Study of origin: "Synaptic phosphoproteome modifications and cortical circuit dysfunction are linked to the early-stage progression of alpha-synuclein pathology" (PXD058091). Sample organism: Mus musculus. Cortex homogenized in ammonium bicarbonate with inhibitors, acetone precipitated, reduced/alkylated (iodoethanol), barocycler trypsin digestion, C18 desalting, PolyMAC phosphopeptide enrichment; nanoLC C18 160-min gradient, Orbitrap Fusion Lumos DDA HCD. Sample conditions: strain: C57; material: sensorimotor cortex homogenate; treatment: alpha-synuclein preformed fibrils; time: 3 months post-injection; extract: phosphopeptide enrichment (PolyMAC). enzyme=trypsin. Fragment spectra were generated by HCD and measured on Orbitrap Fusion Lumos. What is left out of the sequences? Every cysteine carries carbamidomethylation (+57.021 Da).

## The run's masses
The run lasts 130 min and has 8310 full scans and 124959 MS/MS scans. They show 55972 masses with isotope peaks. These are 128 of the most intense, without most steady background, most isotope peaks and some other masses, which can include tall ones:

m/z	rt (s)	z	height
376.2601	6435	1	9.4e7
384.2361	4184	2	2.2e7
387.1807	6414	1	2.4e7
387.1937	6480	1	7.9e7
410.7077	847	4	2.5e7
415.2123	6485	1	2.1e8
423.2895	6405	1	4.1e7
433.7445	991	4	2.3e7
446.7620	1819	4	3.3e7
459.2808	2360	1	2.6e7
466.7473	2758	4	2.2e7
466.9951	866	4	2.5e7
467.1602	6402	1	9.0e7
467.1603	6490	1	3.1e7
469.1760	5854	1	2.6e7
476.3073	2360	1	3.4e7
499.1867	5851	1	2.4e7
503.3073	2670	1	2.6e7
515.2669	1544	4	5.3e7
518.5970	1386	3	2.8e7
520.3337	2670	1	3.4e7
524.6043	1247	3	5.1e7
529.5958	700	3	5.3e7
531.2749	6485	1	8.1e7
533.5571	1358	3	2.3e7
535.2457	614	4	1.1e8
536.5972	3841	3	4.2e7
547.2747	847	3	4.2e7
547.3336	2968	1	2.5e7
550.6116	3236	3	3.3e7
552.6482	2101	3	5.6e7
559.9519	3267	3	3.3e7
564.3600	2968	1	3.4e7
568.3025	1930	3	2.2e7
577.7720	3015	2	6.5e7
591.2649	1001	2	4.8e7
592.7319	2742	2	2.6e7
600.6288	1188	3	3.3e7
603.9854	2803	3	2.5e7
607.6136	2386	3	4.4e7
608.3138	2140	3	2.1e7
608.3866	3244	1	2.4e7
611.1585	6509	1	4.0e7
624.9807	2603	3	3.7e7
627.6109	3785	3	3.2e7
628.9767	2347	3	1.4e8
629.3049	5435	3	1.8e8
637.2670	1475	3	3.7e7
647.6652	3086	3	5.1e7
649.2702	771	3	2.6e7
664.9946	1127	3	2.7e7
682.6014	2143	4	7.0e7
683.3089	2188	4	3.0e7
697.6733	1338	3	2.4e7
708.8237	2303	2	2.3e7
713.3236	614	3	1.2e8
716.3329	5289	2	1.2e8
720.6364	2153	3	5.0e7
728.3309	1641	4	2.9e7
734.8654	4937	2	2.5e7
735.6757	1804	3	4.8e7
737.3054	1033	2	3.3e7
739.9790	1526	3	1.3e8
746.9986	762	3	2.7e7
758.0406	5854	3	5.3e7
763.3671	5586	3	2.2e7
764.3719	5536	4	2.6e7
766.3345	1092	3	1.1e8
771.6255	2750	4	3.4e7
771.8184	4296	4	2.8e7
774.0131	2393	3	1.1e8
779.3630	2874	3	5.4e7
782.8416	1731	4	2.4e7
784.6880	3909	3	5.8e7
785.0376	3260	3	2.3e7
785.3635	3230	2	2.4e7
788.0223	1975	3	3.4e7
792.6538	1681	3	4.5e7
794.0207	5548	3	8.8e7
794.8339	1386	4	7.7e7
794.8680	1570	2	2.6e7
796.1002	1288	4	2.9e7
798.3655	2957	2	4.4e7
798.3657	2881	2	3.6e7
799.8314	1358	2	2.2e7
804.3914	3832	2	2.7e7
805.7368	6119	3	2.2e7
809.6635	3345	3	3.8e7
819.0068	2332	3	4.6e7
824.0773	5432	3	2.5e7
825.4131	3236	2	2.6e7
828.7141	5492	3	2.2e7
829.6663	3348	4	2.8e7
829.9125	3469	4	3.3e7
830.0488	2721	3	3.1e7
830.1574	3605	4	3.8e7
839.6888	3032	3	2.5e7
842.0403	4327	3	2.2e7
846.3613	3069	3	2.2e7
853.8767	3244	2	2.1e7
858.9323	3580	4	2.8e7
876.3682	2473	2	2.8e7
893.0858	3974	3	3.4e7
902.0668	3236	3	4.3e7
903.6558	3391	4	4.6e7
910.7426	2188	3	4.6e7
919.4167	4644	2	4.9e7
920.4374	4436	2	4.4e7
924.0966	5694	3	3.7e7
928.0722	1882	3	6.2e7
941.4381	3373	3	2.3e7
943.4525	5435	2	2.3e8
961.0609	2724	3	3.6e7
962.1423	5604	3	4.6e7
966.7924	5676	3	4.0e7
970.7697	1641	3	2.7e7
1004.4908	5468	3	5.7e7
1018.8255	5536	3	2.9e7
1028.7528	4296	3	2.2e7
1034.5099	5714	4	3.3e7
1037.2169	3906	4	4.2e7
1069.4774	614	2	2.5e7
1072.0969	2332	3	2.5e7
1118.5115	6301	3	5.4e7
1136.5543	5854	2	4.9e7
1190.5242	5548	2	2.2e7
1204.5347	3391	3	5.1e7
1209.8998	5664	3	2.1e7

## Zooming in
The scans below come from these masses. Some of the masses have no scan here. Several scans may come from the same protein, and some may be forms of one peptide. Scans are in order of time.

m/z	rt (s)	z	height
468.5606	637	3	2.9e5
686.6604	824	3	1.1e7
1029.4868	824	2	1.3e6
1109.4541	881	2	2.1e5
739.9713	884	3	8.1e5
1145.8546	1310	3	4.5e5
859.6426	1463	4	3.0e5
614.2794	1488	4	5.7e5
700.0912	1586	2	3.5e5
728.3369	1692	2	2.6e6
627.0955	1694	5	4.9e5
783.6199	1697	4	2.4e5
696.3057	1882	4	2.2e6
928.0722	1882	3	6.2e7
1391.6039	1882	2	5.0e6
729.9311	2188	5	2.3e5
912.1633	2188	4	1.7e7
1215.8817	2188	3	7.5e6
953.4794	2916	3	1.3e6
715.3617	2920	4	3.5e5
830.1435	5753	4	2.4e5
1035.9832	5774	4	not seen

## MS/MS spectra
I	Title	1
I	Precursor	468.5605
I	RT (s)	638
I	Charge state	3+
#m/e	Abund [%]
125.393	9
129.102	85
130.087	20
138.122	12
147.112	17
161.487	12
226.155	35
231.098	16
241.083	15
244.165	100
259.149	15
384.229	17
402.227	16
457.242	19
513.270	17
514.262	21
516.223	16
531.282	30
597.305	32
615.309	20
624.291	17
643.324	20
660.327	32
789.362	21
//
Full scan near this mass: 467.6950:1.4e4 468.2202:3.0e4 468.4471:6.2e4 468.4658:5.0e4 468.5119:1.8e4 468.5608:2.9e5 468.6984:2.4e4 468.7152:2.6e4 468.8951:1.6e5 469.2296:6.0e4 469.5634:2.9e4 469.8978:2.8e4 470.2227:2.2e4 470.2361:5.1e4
Call: KAEGAGTEEEGTPK, probability 99%
Protein: Brain acid soluble protein 1 (Basp1, Q91XV3)
Marked peaks: {"129.102": "y1-H2O+", "130.087": "y1-NH3+", "147.112": "y1+", "226.155": "y2-H2O+", "231.098": "internal-TE", "244.165": "y2+", "384.229": "y4-H2O+", "402.227": "y4+", "457.242": "b5+", "513.270": "y5-H2O+", "514.262": "b6+", "531.282": "y5+", "597.305": "b7-H2O+", "615.309": "b7+", "660.327": "y6+", "789.362": "y7+"}

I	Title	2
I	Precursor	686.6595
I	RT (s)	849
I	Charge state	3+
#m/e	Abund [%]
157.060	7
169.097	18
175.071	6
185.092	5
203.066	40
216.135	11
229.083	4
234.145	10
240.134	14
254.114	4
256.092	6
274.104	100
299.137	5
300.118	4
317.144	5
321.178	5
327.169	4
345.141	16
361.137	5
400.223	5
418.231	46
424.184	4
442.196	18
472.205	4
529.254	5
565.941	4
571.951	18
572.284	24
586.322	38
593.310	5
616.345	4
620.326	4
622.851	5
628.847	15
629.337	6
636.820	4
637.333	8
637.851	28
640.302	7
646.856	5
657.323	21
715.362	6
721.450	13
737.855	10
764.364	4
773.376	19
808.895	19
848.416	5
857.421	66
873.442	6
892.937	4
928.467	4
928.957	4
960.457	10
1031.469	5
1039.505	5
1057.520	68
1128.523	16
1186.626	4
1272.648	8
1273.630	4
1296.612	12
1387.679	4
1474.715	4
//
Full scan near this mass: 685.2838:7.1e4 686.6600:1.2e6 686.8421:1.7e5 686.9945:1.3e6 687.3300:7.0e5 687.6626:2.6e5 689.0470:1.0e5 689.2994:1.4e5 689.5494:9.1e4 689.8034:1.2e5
Call: SDAAPAASDSKPSSAEPAPSSK, probability 99%
Protein: Brain acid soluble protein 1 (Basp1, Q91XV3)
Marked peaks: {"169.097": "internal-AP", "175.071": "a2+", "185.092": "internal-PS", "203.066": "b2+", "216.135": "y2-H2O+", "234.145": "y2+", "240.134": "internal-AAP", "256.092": "b3-H2O+", "274.104": "b3+", "317.144": "a4+", "321.178": "y3+", "327.169": "internal-PAAS", "345.141": "b4+", "361.137": "internal-ASDS", "400.223": "y4-H2O+", "418.231": "y4+", "424.184": "b5-H2O+", "442.196": "b5+", "472.205": "internal-PSSAE", "529.254": "y11++", "586.322": "y6+", "593.310": "y12++", "636.820": "y13++", "715.362": "y7+", "737.855": "y15++", "764.364": "y16-H2O++", "773.376": "y16++", "808.895": "y17++", "848.416": "y18-H2O++", "857.421": "y18++", "873.442": "y9+", "892.937": "y19++", "928.467": "y20++", "960.457": "y10+", "1039.505": "y11-H2O+", "1057.520": "y11+", "1272.648": "y13+", "1387.679": "y14+", "1474.715": "y15+"}

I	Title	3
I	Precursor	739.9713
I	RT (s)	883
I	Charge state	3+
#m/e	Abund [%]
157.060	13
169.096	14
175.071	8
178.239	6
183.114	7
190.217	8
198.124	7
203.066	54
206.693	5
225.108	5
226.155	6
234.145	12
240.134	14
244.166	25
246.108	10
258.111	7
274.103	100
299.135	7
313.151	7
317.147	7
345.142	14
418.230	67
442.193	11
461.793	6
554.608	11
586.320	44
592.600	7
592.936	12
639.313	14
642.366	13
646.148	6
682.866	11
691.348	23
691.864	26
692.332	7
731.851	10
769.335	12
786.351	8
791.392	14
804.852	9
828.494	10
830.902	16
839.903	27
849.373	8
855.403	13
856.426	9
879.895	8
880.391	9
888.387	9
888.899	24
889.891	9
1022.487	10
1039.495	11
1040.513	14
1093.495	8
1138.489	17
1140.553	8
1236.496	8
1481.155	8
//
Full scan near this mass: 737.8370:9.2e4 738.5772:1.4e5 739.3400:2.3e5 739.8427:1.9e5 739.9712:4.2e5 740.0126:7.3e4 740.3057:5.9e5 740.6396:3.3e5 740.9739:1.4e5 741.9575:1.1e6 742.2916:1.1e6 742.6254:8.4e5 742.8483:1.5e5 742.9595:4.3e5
Call: SDAAPAASDS[+79.9663]KPSS[+79.9663]AEPAPSSK, probability 30% / SDAAPAASDS[+79.9663]KPS[+79.9663]SAEPAPSSK, probability 20% / SDAAPAAS[+79.9663]DSKPSS[+79.9663]AEPAPSSK, probability 10% / SDAAPAAS[+79.9663]DSKPS[+79.9663]SAEPAPSSK, probability 10% / none of these, probability 30%
Protein: Brain acid soluble protein 1 (Basp1, Q91XV3), if the peptide is right
Marked peaks (first sequence): {"175.071": "a2+", "203.066": "b2+", "234.145": "y2+", "240.134": "internal-AAP", "246.108": "a3+", "274.103": "b3+", "317.147": "a4+", "345.142": "b4+", "418.230": "y4+", "442.193": "b5+", "586.320": "y6+", "1039.495": "y11-H3PO4+"}

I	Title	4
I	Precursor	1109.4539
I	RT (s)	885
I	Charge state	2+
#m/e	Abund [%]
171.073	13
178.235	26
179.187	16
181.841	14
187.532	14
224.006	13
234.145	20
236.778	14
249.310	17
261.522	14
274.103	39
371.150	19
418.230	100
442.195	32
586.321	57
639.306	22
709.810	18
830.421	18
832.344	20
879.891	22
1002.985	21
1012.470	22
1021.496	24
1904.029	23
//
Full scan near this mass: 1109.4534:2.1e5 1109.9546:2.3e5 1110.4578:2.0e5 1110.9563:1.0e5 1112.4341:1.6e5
Call: SDAAPAASDS[+79.9663]KPS[+79.9663]SAEPAPSSK, probability 15% / SDAAPAASDS[+79.9663]KPSS[+79.9663]AEPAPSSK, probability 15% / SDAAPAASDSKPS[+79.9663]S[+79.9663]AEPAPSSK, probability 10% / SDAAPAAS[+79.9663]DSKPS[+79.9663]SAEPAPSSK, probability 5% / none of these, probability 55%
Protein: Brain acid soluble protein 1 (Basp1, Q91XV3), if the peptide is right
Marked peaks (first sequence): {"234.145": "y2+", "274.103": "b3+", "418.230": "y4+", "442.195": "b5+", "586.321": "y6+"}

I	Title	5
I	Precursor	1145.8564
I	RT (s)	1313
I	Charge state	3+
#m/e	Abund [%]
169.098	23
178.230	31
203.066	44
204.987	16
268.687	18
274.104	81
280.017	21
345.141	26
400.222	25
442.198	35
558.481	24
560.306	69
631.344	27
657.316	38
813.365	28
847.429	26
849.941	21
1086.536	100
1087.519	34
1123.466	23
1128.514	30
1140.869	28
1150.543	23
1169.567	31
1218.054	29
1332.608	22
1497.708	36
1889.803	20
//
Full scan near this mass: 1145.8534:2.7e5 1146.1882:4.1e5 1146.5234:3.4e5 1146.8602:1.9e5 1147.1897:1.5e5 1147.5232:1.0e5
Relative to scan 2, the neutral mass is about 1377.59 Da heavier. The peaks in common include scan 2's b2+, b3+, b4+ and b5+. Moved by the same mass, divided by the ion's charge: that scan's y11++ to 1218.054 (y25++ here), y17++ to 1497.708 (y31++ here).
Call: SDAAPAASDSKPSSAEPAPSSKET[+79.9663]PAASEAPSSAAK, probability 55% / SDAAPAASDSKPSSAEPAPSS[+79.9663]KETPAASEAPSSAAK, probability 10% / SDAAPAASDSKPSSAEPAPS[+79.9663]SKETPAASEAPSSAAK, probability 10% / SDAAPAASDSKPSS[+79.9663]AEPAPSSKETPAASEAPSSAAK, probability 5% / none of these, probability 20%
Protein: Brain acid soluble protein 1 (Basp1, Q91XV3), if the peptide is right
Marked peaks (first sequence): {"169.098": "internal-AP", "203.066": "b2+", "274.104": "b3+", "345.141": "b4+", "400.222": "internal-SKPS", "442.198": "b5+", "560.306": "y6+", "631.344": "y7+", "847.429": "y9+", "1086.536": "y12+", "1169.567": "y13-H3PO4+", "1218.054": "y25++", "1497.708": "y31++"}

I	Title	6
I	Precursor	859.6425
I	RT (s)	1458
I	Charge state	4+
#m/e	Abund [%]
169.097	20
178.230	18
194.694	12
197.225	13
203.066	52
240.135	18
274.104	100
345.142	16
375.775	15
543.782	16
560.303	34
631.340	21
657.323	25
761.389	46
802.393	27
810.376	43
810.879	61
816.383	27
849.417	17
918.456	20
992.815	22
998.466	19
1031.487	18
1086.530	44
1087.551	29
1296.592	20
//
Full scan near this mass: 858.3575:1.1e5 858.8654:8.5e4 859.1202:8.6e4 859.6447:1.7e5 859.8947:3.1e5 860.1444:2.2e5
Call: SDAAPAASDSKPSSAEPAPS[+79.9663]SKETPAASEAPSSAAK, probability 20% / SDAAPAASDSKPSSAEPAPSS[+79.9663]KETPAASEAPSSAAK, probability 15% / SDAAPAASDSKPSSAEPAPSSKET[+79.9663]PAASEAPSSAAK, probability 15% / none of these, probability 50%
Protein: Brain acid soluble protein 1 (Basp1, Q91XV3), if the peptide is right
Marked peaks (first sequence): {"169.097": "internal-AP", "203.066": "b2+", "240.135": "internal-AAP", "274.104": "b3+", "345.142": "b4+", "543.782": "y12++", "560.303": "y6+", "631.340": "y7+", "849.417": "y18-H3PO4++", "918.456": "y10+", "1086.530": "y12+"}

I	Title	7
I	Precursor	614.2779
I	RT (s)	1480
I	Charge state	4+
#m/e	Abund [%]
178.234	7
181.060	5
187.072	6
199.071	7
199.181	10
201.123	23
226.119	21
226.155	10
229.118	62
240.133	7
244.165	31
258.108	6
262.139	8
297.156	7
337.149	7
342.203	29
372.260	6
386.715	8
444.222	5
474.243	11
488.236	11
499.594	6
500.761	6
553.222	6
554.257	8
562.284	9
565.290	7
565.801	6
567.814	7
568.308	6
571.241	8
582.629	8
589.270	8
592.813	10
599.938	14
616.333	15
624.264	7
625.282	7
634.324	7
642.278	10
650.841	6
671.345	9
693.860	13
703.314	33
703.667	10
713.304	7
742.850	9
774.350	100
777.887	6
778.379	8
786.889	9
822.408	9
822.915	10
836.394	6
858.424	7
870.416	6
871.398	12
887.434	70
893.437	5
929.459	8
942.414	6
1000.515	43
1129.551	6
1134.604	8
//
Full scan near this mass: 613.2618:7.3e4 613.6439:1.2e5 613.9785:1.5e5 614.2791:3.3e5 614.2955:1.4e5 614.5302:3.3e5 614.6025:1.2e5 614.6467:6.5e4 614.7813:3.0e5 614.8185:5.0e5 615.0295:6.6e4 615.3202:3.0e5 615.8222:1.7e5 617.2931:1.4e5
Call: ESEPQAAADATEVKES[+79.9663]TEEKPK, probability 35% / ESEPQAAADAT[+79.9663]EVKESTEEKPK, probability 30% / ESEPQAAADATEVKEST[+79.9663]EEKPK, probability 25%
Protein: Brain acid soluble protein 1 (Basp1, Q91XV3)
Marked peaks (first sequence): {"199.071": "b2-H2O+", "226.155": "y2-H2O+", "244.165": "y2+", "372.260": "y3+", "553.222": "b5-H2O+", "571.241": "b5+", "624.264": "b6-H2O+", "642.278": "b6+", "693.860": "y12-H3PO4++", "703.667": "y19+++", "713.304": "b7+", "742.850": "y12++", "778.379": "y13++", "786.889": "y14-H3PO4++", "822.408": "y15-H3PO4++", "822.915": "y15-H3PO4++ M+1", "871.398": "y15++", "893.437": "y17-H3PO4++", "929.459": "y8-H3PO4+"}
Probable co-eluting peptide: VEIIANDQGNR (2+), giving b2+ 229.118, b3+ 342.203, y4+ 474.243, y5+ 589.270, y6+ 703.314, y7+ 774.350, y8+ 887.434, y9+ 1000.515

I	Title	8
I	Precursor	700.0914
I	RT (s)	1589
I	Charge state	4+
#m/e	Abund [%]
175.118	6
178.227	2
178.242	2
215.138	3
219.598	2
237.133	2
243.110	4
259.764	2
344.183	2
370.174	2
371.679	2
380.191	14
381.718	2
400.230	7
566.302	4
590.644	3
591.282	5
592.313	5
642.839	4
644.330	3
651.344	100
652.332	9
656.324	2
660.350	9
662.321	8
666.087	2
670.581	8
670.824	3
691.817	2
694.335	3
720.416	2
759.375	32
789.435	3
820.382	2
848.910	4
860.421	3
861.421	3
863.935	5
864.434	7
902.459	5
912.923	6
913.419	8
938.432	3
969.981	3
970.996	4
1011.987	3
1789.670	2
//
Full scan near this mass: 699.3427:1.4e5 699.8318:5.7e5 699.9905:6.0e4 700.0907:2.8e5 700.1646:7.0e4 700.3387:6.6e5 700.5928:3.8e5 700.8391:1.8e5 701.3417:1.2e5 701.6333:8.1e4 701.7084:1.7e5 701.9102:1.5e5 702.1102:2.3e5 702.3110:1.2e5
Call: NQIHVKS[+79.9663]PPREGSQGELTPANSQSR, probability 75% / NQIHVKSPPREGS[+79.9663]QGELTPANSQSR, probability 15%
Protein: COP9 signalosome complex subunit 1 (Gps1, Q99LD4)
Marked peaks (first sequence): {"175.118": "y1+", "243.110": "b2+", "344.183": "internal-ELT", "370.174": "internal-PANS", "371.679": "y7-NH3++", "380.191": "y7++", "591.282": "y5+", "592.313": "b5+", "662.321": "y6+", "720.416": "b6+", "759.375": "y7+", "789.435": "b7-H3PO4+", "860.421": "y8+", "861.421": "y8+ M+1", "863.935": "b16-H3PO4++", "864.434": "b16-H3PO4++ M+1", "912.923": "b16++", "913.419": "b16++ M+1", "970.996": "b18-H3PO4++"}

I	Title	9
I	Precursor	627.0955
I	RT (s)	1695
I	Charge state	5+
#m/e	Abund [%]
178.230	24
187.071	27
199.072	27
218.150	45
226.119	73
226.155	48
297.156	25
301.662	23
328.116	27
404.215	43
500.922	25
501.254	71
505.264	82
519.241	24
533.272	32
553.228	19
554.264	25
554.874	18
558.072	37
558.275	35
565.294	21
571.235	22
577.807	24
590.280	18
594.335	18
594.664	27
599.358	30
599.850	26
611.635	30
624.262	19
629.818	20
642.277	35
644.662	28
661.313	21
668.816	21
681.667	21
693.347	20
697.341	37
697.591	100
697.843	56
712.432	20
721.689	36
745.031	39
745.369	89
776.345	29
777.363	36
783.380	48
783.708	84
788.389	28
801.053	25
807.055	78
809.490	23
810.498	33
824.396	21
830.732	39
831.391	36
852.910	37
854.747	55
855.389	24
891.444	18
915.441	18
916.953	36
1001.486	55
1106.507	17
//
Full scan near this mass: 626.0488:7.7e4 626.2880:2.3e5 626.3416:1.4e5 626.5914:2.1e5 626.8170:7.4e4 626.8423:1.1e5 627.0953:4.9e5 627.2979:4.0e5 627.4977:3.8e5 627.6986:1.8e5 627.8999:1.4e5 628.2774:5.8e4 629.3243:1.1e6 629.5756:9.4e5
Call: ESEPQAAADATEVKESTEEKPKDAADGEAK, probability 99%
Protein: Brain acid soluble protein 1 (Basp1, Q91XV3)
Marked peaks: {"199.072": "b2-H2O+", "218.150": "y2+", "297.156": "internal-PQA", "328.116": "b3-H2O+", "404.215": "y4+", "501.254": "y10++", "519.241": "y5+", "553.228": "b5-H2O+", "558.072": "y27^5", "558.275": "y27^5 M+1", "565.294": "y11++", "571.235": "b5+", "590.280": "y6+", "611.635": "y17+++", "624.262": "b6-H2O+", "629.818": "y12++", "642.277": "b6+", "644.662": "y18+++", "661.313": "y7+", "745.031": "y21+++", "745.369": "y21+++ M+1", "776.345": "y8+", "783.380": "y22+++", "783.708": "y22+++ M+1", "788.389": "y15++", "807.055": "y23+++", "824.396": "b23+++", "830.732": "y24+++", "852.910": "y16++", "916.953": "y17++", "1001.486": "y10+"}

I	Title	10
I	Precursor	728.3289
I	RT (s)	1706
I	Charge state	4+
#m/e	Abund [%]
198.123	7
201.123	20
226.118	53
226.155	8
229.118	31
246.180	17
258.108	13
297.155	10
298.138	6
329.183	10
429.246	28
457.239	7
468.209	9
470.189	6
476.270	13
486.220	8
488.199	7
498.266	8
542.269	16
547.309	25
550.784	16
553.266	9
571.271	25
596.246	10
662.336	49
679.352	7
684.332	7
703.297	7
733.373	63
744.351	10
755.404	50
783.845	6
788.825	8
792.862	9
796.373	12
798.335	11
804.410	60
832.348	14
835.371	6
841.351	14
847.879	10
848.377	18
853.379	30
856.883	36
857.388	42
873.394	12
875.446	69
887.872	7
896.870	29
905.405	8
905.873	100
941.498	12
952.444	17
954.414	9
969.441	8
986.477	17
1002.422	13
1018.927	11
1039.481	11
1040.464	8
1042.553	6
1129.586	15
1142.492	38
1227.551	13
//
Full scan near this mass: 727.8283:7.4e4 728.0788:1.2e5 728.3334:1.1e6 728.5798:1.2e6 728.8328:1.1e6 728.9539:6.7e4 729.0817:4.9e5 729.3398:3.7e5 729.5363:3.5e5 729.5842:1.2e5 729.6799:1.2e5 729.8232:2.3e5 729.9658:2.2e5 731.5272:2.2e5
Call: KAEGAGTEEEGT[+79.9663]PKESEPQAAADATEVK, probability 95%
Protein: Brain acid soluble protein 1 (Basp1, Q91XV3)
Marked peaks: {"198.123": "internal-PQ-CO", "201.123": "internal-EV-CO", "226.118": "internal-PQ", "226.155": "internal-PK", "229.118": "internal-EV", "246.180": "y2+", "258.108": "internal-AEG", "297.155": "internal-PQA", "329.183": "b3+", "429.246": "a5+", "457.239": "b5+", "476.270": "y4+", "542.269": "y11-NH3++", "547.309": "y5+", "550.784": "y11++", "571.271": "internal-PKESE", "662.336": "y6+", "684.332": "b14-H3PO4++", "733.373": "y7+", "744.351": "b8+", "788.825": "b15-H2O++", "804.410": "y8+", "832.348": "b16-H2O++", "841.351": "b16++", "856.883": "b17-H3PO4++", "857.388": "b17-H3PO4++ M+1", "873.394": "b9+", "875.446": "y9+", "896.870": "b17-H2O++", "905.405": "b18-H3PO4++", "905.873": "b17++", "969.441": "b19-H3PO4++", "986.477": "y10-NH3+", "1142.492": "b12-H3PO4+"}

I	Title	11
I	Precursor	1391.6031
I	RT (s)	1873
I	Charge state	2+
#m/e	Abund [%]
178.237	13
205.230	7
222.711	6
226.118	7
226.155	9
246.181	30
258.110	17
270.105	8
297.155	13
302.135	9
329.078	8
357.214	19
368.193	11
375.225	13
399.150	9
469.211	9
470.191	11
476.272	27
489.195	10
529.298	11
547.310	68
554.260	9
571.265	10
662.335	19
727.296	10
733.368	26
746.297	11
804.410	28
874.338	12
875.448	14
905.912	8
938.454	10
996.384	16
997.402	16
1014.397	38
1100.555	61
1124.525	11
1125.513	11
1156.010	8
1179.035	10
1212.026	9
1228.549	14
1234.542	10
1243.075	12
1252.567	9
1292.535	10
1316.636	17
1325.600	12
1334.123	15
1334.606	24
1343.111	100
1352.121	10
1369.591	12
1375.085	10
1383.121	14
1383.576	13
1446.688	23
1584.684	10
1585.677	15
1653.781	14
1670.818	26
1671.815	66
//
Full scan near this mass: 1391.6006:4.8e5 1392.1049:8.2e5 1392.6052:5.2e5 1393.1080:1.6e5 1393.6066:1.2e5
Against scan 10, this peptide measures about 128.09 Da lighter. Recurring here: that scan's y2+, y4+, y5+, y6+, y7+, y8+ and y9+.
Call: AEGAGTEEEGT[+79.9663]PKESEPQAAADATEVK, probability 98%
Protein: Brain acid soluble protein 1 (Basp1, Q91XV3)
Marked peaks: {"226.118": "internal-PQ", "226.155": "internal-PK", "246.181": "y2+", "258.110": "b3+", "297.155": "internal-PQA", "302.135": "internal-ATE", "357.214": "y3-H2O+", "368.193": "internal-PQAA", "375.225": "y3+", "469.211": "b6-H2O+", "476.272": "y4+", "529.298": "y5-H2O+", "547.310": "y5+", "554.260": "internal-PQAAAD", "662.335": "y6+", "727.296": "b8-H2O+", "733.368": "y7+", "804.410": "y8+", "874.338": "b9+", "875.448": "y9+", "1014.397": "b11-H3PO4+", "1100.555": "y11+", "1316.636": "y13+", "1584.684": "b16-H3PO4+", "1585.677": "b16-H3PO4+ M+1", "1653.781": "y16-NH3+", "1670.818": "y16+"}

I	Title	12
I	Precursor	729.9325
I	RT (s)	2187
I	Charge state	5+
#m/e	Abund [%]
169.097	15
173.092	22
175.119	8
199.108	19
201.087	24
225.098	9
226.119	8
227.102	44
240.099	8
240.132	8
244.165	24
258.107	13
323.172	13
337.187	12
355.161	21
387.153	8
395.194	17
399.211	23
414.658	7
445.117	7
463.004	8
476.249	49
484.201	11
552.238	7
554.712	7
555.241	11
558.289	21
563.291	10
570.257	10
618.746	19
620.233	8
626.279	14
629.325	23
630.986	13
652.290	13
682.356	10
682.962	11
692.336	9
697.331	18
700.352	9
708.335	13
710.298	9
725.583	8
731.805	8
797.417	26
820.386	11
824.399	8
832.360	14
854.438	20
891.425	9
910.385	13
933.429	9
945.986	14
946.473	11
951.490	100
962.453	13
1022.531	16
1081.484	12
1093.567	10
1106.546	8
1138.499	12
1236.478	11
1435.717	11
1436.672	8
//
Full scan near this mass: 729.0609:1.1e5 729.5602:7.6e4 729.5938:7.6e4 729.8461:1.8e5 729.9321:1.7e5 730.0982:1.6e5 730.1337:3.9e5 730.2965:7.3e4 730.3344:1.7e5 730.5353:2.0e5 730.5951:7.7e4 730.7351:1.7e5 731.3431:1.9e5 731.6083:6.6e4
Call: AEPEKS[+79.9663]EGAAEEQPEPAPAPEQEAAAPGPAAGGEAPK, probability 90%
Protein: Brain acid soluble protein 1 (Basp1, Q91XV3)
Marked peaks: {"169.097": "internal-PA", "173.092": "a2+", "199.108": "internal-EP-CO", "201.087": "b2+", "226.119": "internal-QP", "227.102": "internal-EP", "240.099": "internal-EQ-H2O", "240.132": "internal-APA", "244.165": "y2+", "258.107": "internal-EQ", "323.172": "internal-APGP", "337.187": "internal-PAPA", "355.161": "internal-EQP", "387.153": "internal-EEQ", "395.194": "internal-PEPA", "399.211": "y9++", "476.249": "y11++", "484.201": "internal-EEQP", "555.241": "internal-PEQEA", "558.289": "y6+", "626.279": "internal-PEQEAA", "629.325": "y7+", "652.290": "internal-PAPEQE", "682.356": "y8-H2O+", "797.417": "y9+", "824.399": "y18++", "854.438": "y10+", "951.490": "y11+", "1022.531": "y12+", "1081.484": "b11-H3PO4+", "1093.567": "y13+"}

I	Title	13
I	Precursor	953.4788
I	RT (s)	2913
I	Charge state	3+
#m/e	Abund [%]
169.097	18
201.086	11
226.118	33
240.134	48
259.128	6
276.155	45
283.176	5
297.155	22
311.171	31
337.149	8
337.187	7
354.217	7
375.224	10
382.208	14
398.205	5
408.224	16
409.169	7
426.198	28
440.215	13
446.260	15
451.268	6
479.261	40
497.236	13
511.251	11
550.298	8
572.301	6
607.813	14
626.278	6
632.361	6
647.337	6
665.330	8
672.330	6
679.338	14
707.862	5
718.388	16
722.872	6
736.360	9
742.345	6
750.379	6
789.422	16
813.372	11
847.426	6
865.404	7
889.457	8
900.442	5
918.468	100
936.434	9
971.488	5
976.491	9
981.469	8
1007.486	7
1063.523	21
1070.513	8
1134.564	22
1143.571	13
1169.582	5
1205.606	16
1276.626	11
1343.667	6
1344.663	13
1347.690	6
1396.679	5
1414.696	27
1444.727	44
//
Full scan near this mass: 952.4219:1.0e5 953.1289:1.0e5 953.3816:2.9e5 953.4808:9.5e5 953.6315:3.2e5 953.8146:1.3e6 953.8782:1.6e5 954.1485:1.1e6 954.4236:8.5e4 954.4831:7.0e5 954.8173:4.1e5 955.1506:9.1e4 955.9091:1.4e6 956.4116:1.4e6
Call: APAPAAPAAAEPQAEAPAAAASSEQSVAVKE, probability 98%
Protein: Brain acid soluble protein 1 (Basp1, Q91XV3)
Marked peaks: {"169.097": "b2+", "201.086": "internal-AE", "226.118": "internal-PQ", "240.134": "b3+", "259.128": "y2-NH3+", "276.155": "y2+", "297.155": "internal-PQA", "311.171": "internal-APAA", "337.187": "b4+", "375.224": "y3+", "382.208": "internal-PAAAA", "408.224": "b5+", "426.198": "internal-AEPQ", "440.215": "internal-PAAAE", "446.260": "y4+", "451.268": "a6+", "479.261": "b6+", "497.236": "internal-PQAEA", "632.361": "y6+", "665.330": "y14-H2O++", "718.388": "b9+", "722.872": "y15++", "789.422": "b10+", "889.457": "y8+", "918.468": "b11+", "976.491": "y9+", "1063.523": "y10+", "1134.564": "y11+", "1143.571": "b13+", "1205.606": "y12+", "1276.626": "y13+", "1343.667": "b15+", "1347.690": "y14+", "1396.679": "b16-H2O+", "1414.696": "b16+", "1444.727": "y15+"}

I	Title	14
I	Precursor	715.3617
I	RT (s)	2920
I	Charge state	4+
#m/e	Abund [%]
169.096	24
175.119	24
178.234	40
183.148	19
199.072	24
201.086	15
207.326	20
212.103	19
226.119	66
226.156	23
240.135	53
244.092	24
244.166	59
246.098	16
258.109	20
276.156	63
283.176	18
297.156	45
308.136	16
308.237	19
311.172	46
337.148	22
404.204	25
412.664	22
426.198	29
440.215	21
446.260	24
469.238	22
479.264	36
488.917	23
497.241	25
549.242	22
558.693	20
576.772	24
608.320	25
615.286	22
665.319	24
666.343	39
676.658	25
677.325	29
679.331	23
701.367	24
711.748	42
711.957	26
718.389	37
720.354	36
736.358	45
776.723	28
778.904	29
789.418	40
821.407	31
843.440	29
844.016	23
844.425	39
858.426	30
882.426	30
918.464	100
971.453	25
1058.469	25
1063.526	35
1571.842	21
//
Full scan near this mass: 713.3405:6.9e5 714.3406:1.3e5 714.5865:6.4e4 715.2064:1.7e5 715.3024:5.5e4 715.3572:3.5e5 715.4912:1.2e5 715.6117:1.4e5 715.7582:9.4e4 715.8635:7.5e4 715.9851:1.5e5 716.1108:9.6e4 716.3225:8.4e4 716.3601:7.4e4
Same neutral mass as scan 13, in a different charge state and at about the same time. The peaks in common include scan 13's b3+, b6+, b9+, b10+, b11+, y2+, y4+ and y10+.
Call: APAPAAPAAAEPQAEAPAAAASSEQSVAVKE, probability 90%
Protein: Brain acid soluble protein 1 (Basp1, Q91XV3)
Marked peaks: {"169.096": "b2+", "240.135": "b3+", "276.156": "y2+", "297.156": "internal-PQA", "311.172": "internal-APAA", "426.198": "internal-AEPQ", "440.215": "internal-PAAAE", "446.260": "y4+", "469.238": "internal-PAAAAS", "479.264": "b6+", "718.389": "b9+", "789.418": "b10+", "858.426": "y18++", "918.464": "b11+", "1063.526": "y10+"}

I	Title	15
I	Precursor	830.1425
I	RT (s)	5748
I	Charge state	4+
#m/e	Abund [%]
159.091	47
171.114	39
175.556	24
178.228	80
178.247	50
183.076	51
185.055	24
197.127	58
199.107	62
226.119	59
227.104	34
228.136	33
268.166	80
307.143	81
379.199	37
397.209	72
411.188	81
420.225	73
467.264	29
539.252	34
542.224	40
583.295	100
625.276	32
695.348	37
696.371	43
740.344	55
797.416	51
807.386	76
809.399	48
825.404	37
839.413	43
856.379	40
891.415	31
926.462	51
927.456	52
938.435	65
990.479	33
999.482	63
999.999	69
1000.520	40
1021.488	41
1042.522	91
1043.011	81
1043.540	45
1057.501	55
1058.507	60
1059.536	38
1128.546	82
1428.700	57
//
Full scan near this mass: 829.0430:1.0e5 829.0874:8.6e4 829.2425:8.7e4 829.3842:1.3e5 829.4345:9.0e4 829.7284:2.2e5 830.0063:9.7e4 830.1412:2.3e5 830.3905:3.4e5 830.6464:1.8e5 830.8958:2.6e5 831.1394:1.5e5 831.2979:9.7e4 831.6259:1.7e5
Call: [+42.0106]-SALT[+79.9663]PPTDMPTPTTDKITQAAMETIYLCK, probability 70% / [+42.0106]-S[+79.9663]ALTPPTDMPTPTTDKITQAAMETIYLCK, probability 15% / none of these, probability 15%
Protein: Protein RUFY3 (Rufy3, Q9D394)
Marked peaks (first sequence): {"183.076": "b2-H2O+", "307.143": "y2+", "397.209": "b4-H3PO4+", "411.188": "internal-PPTD", "420.225": "y3+", "542.224": "internal-PPTDM", "583.295": "y4+", "695.348": "y18+++", "696.371": "y5+", "797.416": "y6+", "807.386": "b8-H3PO4+", "926.462": "y7+", "938.435": "b9-H3PO4+", "1042.522": "y18++", "1057.501": "y8+", "1058.507": "y8+ M+1", "1128.546": "y9+", "1428.700": "y12+"}

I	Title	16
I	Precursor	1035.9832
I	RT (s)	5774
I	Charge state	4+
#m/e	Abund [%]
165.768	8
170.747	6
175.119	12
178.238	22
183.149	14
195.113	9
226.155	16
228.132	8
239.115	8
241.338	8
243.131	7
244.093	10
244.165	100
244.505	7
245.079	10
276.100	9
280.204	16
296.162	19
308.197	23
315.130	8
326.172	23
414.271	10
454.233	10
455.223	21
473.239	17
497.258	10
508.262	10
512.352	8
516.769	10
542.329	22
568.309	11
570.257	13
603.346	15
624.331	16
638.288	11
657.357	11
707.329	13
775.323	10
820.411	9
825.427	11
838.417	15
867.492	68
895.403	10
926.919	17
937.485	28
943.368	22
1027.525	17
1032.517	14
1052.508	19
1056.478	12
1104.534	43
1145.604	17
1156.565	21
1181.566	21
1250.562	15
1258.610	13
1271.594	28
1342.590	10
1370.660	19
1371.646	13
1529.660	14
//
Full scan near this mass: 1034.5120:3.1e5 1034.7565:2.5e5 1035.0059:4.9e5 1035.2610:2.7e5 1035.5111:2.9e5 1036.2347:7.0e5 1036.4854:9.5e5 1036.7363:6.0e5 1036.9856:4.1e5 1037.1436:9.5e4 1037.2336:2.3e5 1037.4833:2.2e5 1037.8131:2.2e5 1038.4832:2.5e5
Call: ASNSLISGLS[+79.9663]QDEEDPPLPPTPMNSLVDECPLDQGLPK, probability 40% / ASNS[+79.9663]LISGLSQDEEDPPLPPTPMNSLVDECPLDQGLPK, probability 20% / ASNSLIS[+79.9663]GLSQDEEDPPLPPTPMNSLVDECPLDQGLPK, probability 20% / AS[+79.9663]NSLISGLSQDEEDPPLPPTPMNSLVDECPLDQGLPK, probability 10%
Protein: Exopolyphosphatase PRUNE1 (Prune1, Q8BIW1)
Marked peaks (first sequence): {"226.155": "y2-H2O+", "244.165": "y2+", "296.162": "internal-PPT", "308.197": "internal-PPL", "326.172": "internal-PLD", "414.271": "y4+", "455.223": "b5-H2O+", "473.239": "b5+", "542.329": "y5+", "568.309": "b6-H2O+", "603.346": "internal-PPLPPT", "624.331": "internal-PLDQGL", "657.357": "y6+", "867.492": "y8+", "1027.525": "y9+", "1104.534": "y20++", "1156.565": "y10+", "1271.594": "y11+", "1370.660": "y12+", "1371.646": "y25-NH3++"}

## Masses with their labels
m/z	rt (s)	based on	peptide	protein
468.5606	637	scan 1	KAEGAGTEEEGTPK	Basp1
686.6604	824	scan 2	SDAAPAASDSKPSSAEPAPSSK	Basp1
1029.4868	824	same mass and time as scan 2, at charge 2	SDAAPAASDSKPSSAEPAPSSK	Basp1
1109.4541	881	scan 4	SDAAPAASDS[+79.9663]KPS[+79.9663]SAEPAPSSK (only a guess)	Basp1, if the peptide is right
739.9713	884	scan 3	SDAAPAASDS[+79.9663]KPSS[+79.9663]AEPAPSSK (only a guess)	Basp1, if the peptide is right
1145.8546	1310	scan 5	SDAAPAASDSKPSSAEPAPSSKET[+79.9663]PAASEAPSSAAK (uncertain)	Basp1, if the peptide is right
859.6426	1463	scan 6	SDAAPAASDSKPSSAEPAPS[+79.9663]SKETPAASEAPSSAAK (only a guess)	Basp1, if the peptide is right
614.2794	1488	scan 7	ESEPQAAADATEVKES[+79.9663]TEEKPK (site uncertain)	Basp1
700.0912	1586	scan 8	NQIHVKS[+79.9663]PPREGSQGELTPANSQSR (site uncertain)	Gps1
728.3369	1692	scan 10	KAEGAGTEEEGT[+79.9663]PKESEPQAAADATEVK	Basp1
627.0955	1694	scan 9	ESEPQAAADATEVKESTEEKPKDAADGEAK	Basp1
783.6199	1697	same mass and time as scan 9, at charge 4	ESEPQAAADATEVKESTEEKPKDAADGEAK	Basp1
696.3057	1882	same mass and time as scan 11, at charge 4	AEGAGTEEEGT[+79.9663]PKESEPQAAADATEVK	Basp1
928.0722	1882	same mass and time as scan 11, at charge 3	AEGAGTEEEGT[+79.9663]PKESEPQAAADATEVK	Basp1
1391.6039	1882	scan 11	AEGAGTEEEGT[+79.9663]PKESEPQAAADATEVK	Basp1
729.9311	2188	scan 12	AEPEKS[+79.9663]EGAAEEQPEPAPAPEQEAAAPGPAAGGEAPK	Basp1
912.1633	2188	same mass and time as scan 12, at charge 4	AEPEKS[+79.9663]EGAAEEQPEPAPAPEQEAAAPGPAAGGEAPK	Basp1
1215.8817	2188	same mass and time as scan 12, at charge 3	AEPEKS[+79.9663]EGAAEEQPEPAPAPEQEAAAPGPAAGGEAPK	Basp1
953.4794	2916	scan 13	APAPAAPAAAEPQAEAPAAAASSEQSVAVKE	Basp1
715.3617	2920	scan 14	APAPAAPAAAEPQAEAPAAAASSEQSVAVKE	Basp1
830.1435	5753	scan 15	[+42.0106]-SALT[+79.9663]PPTDMPTPTTDKITQAAMETIYLCK (site uncertain)	Rufy3
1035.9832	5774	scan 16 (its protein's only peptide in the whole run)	ASNSLISGLS[+79.9663]QDEEDPPLPPTPMNSLVDECPLDQGLPK (site uncertain)	Prune1 (rests on one peptide)

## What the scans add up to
- Scans 1, 2, 7, 9, 10, 11, 12, 13 and 14: 8 peptides of Brain acid soluble protein 1 (Basp1, Q91XV3). These scans cover residues 25-68, 87-123, 160-181 and 196-226 of its 226 residues. Scans 3, 4, 5 and 6 may belong here too.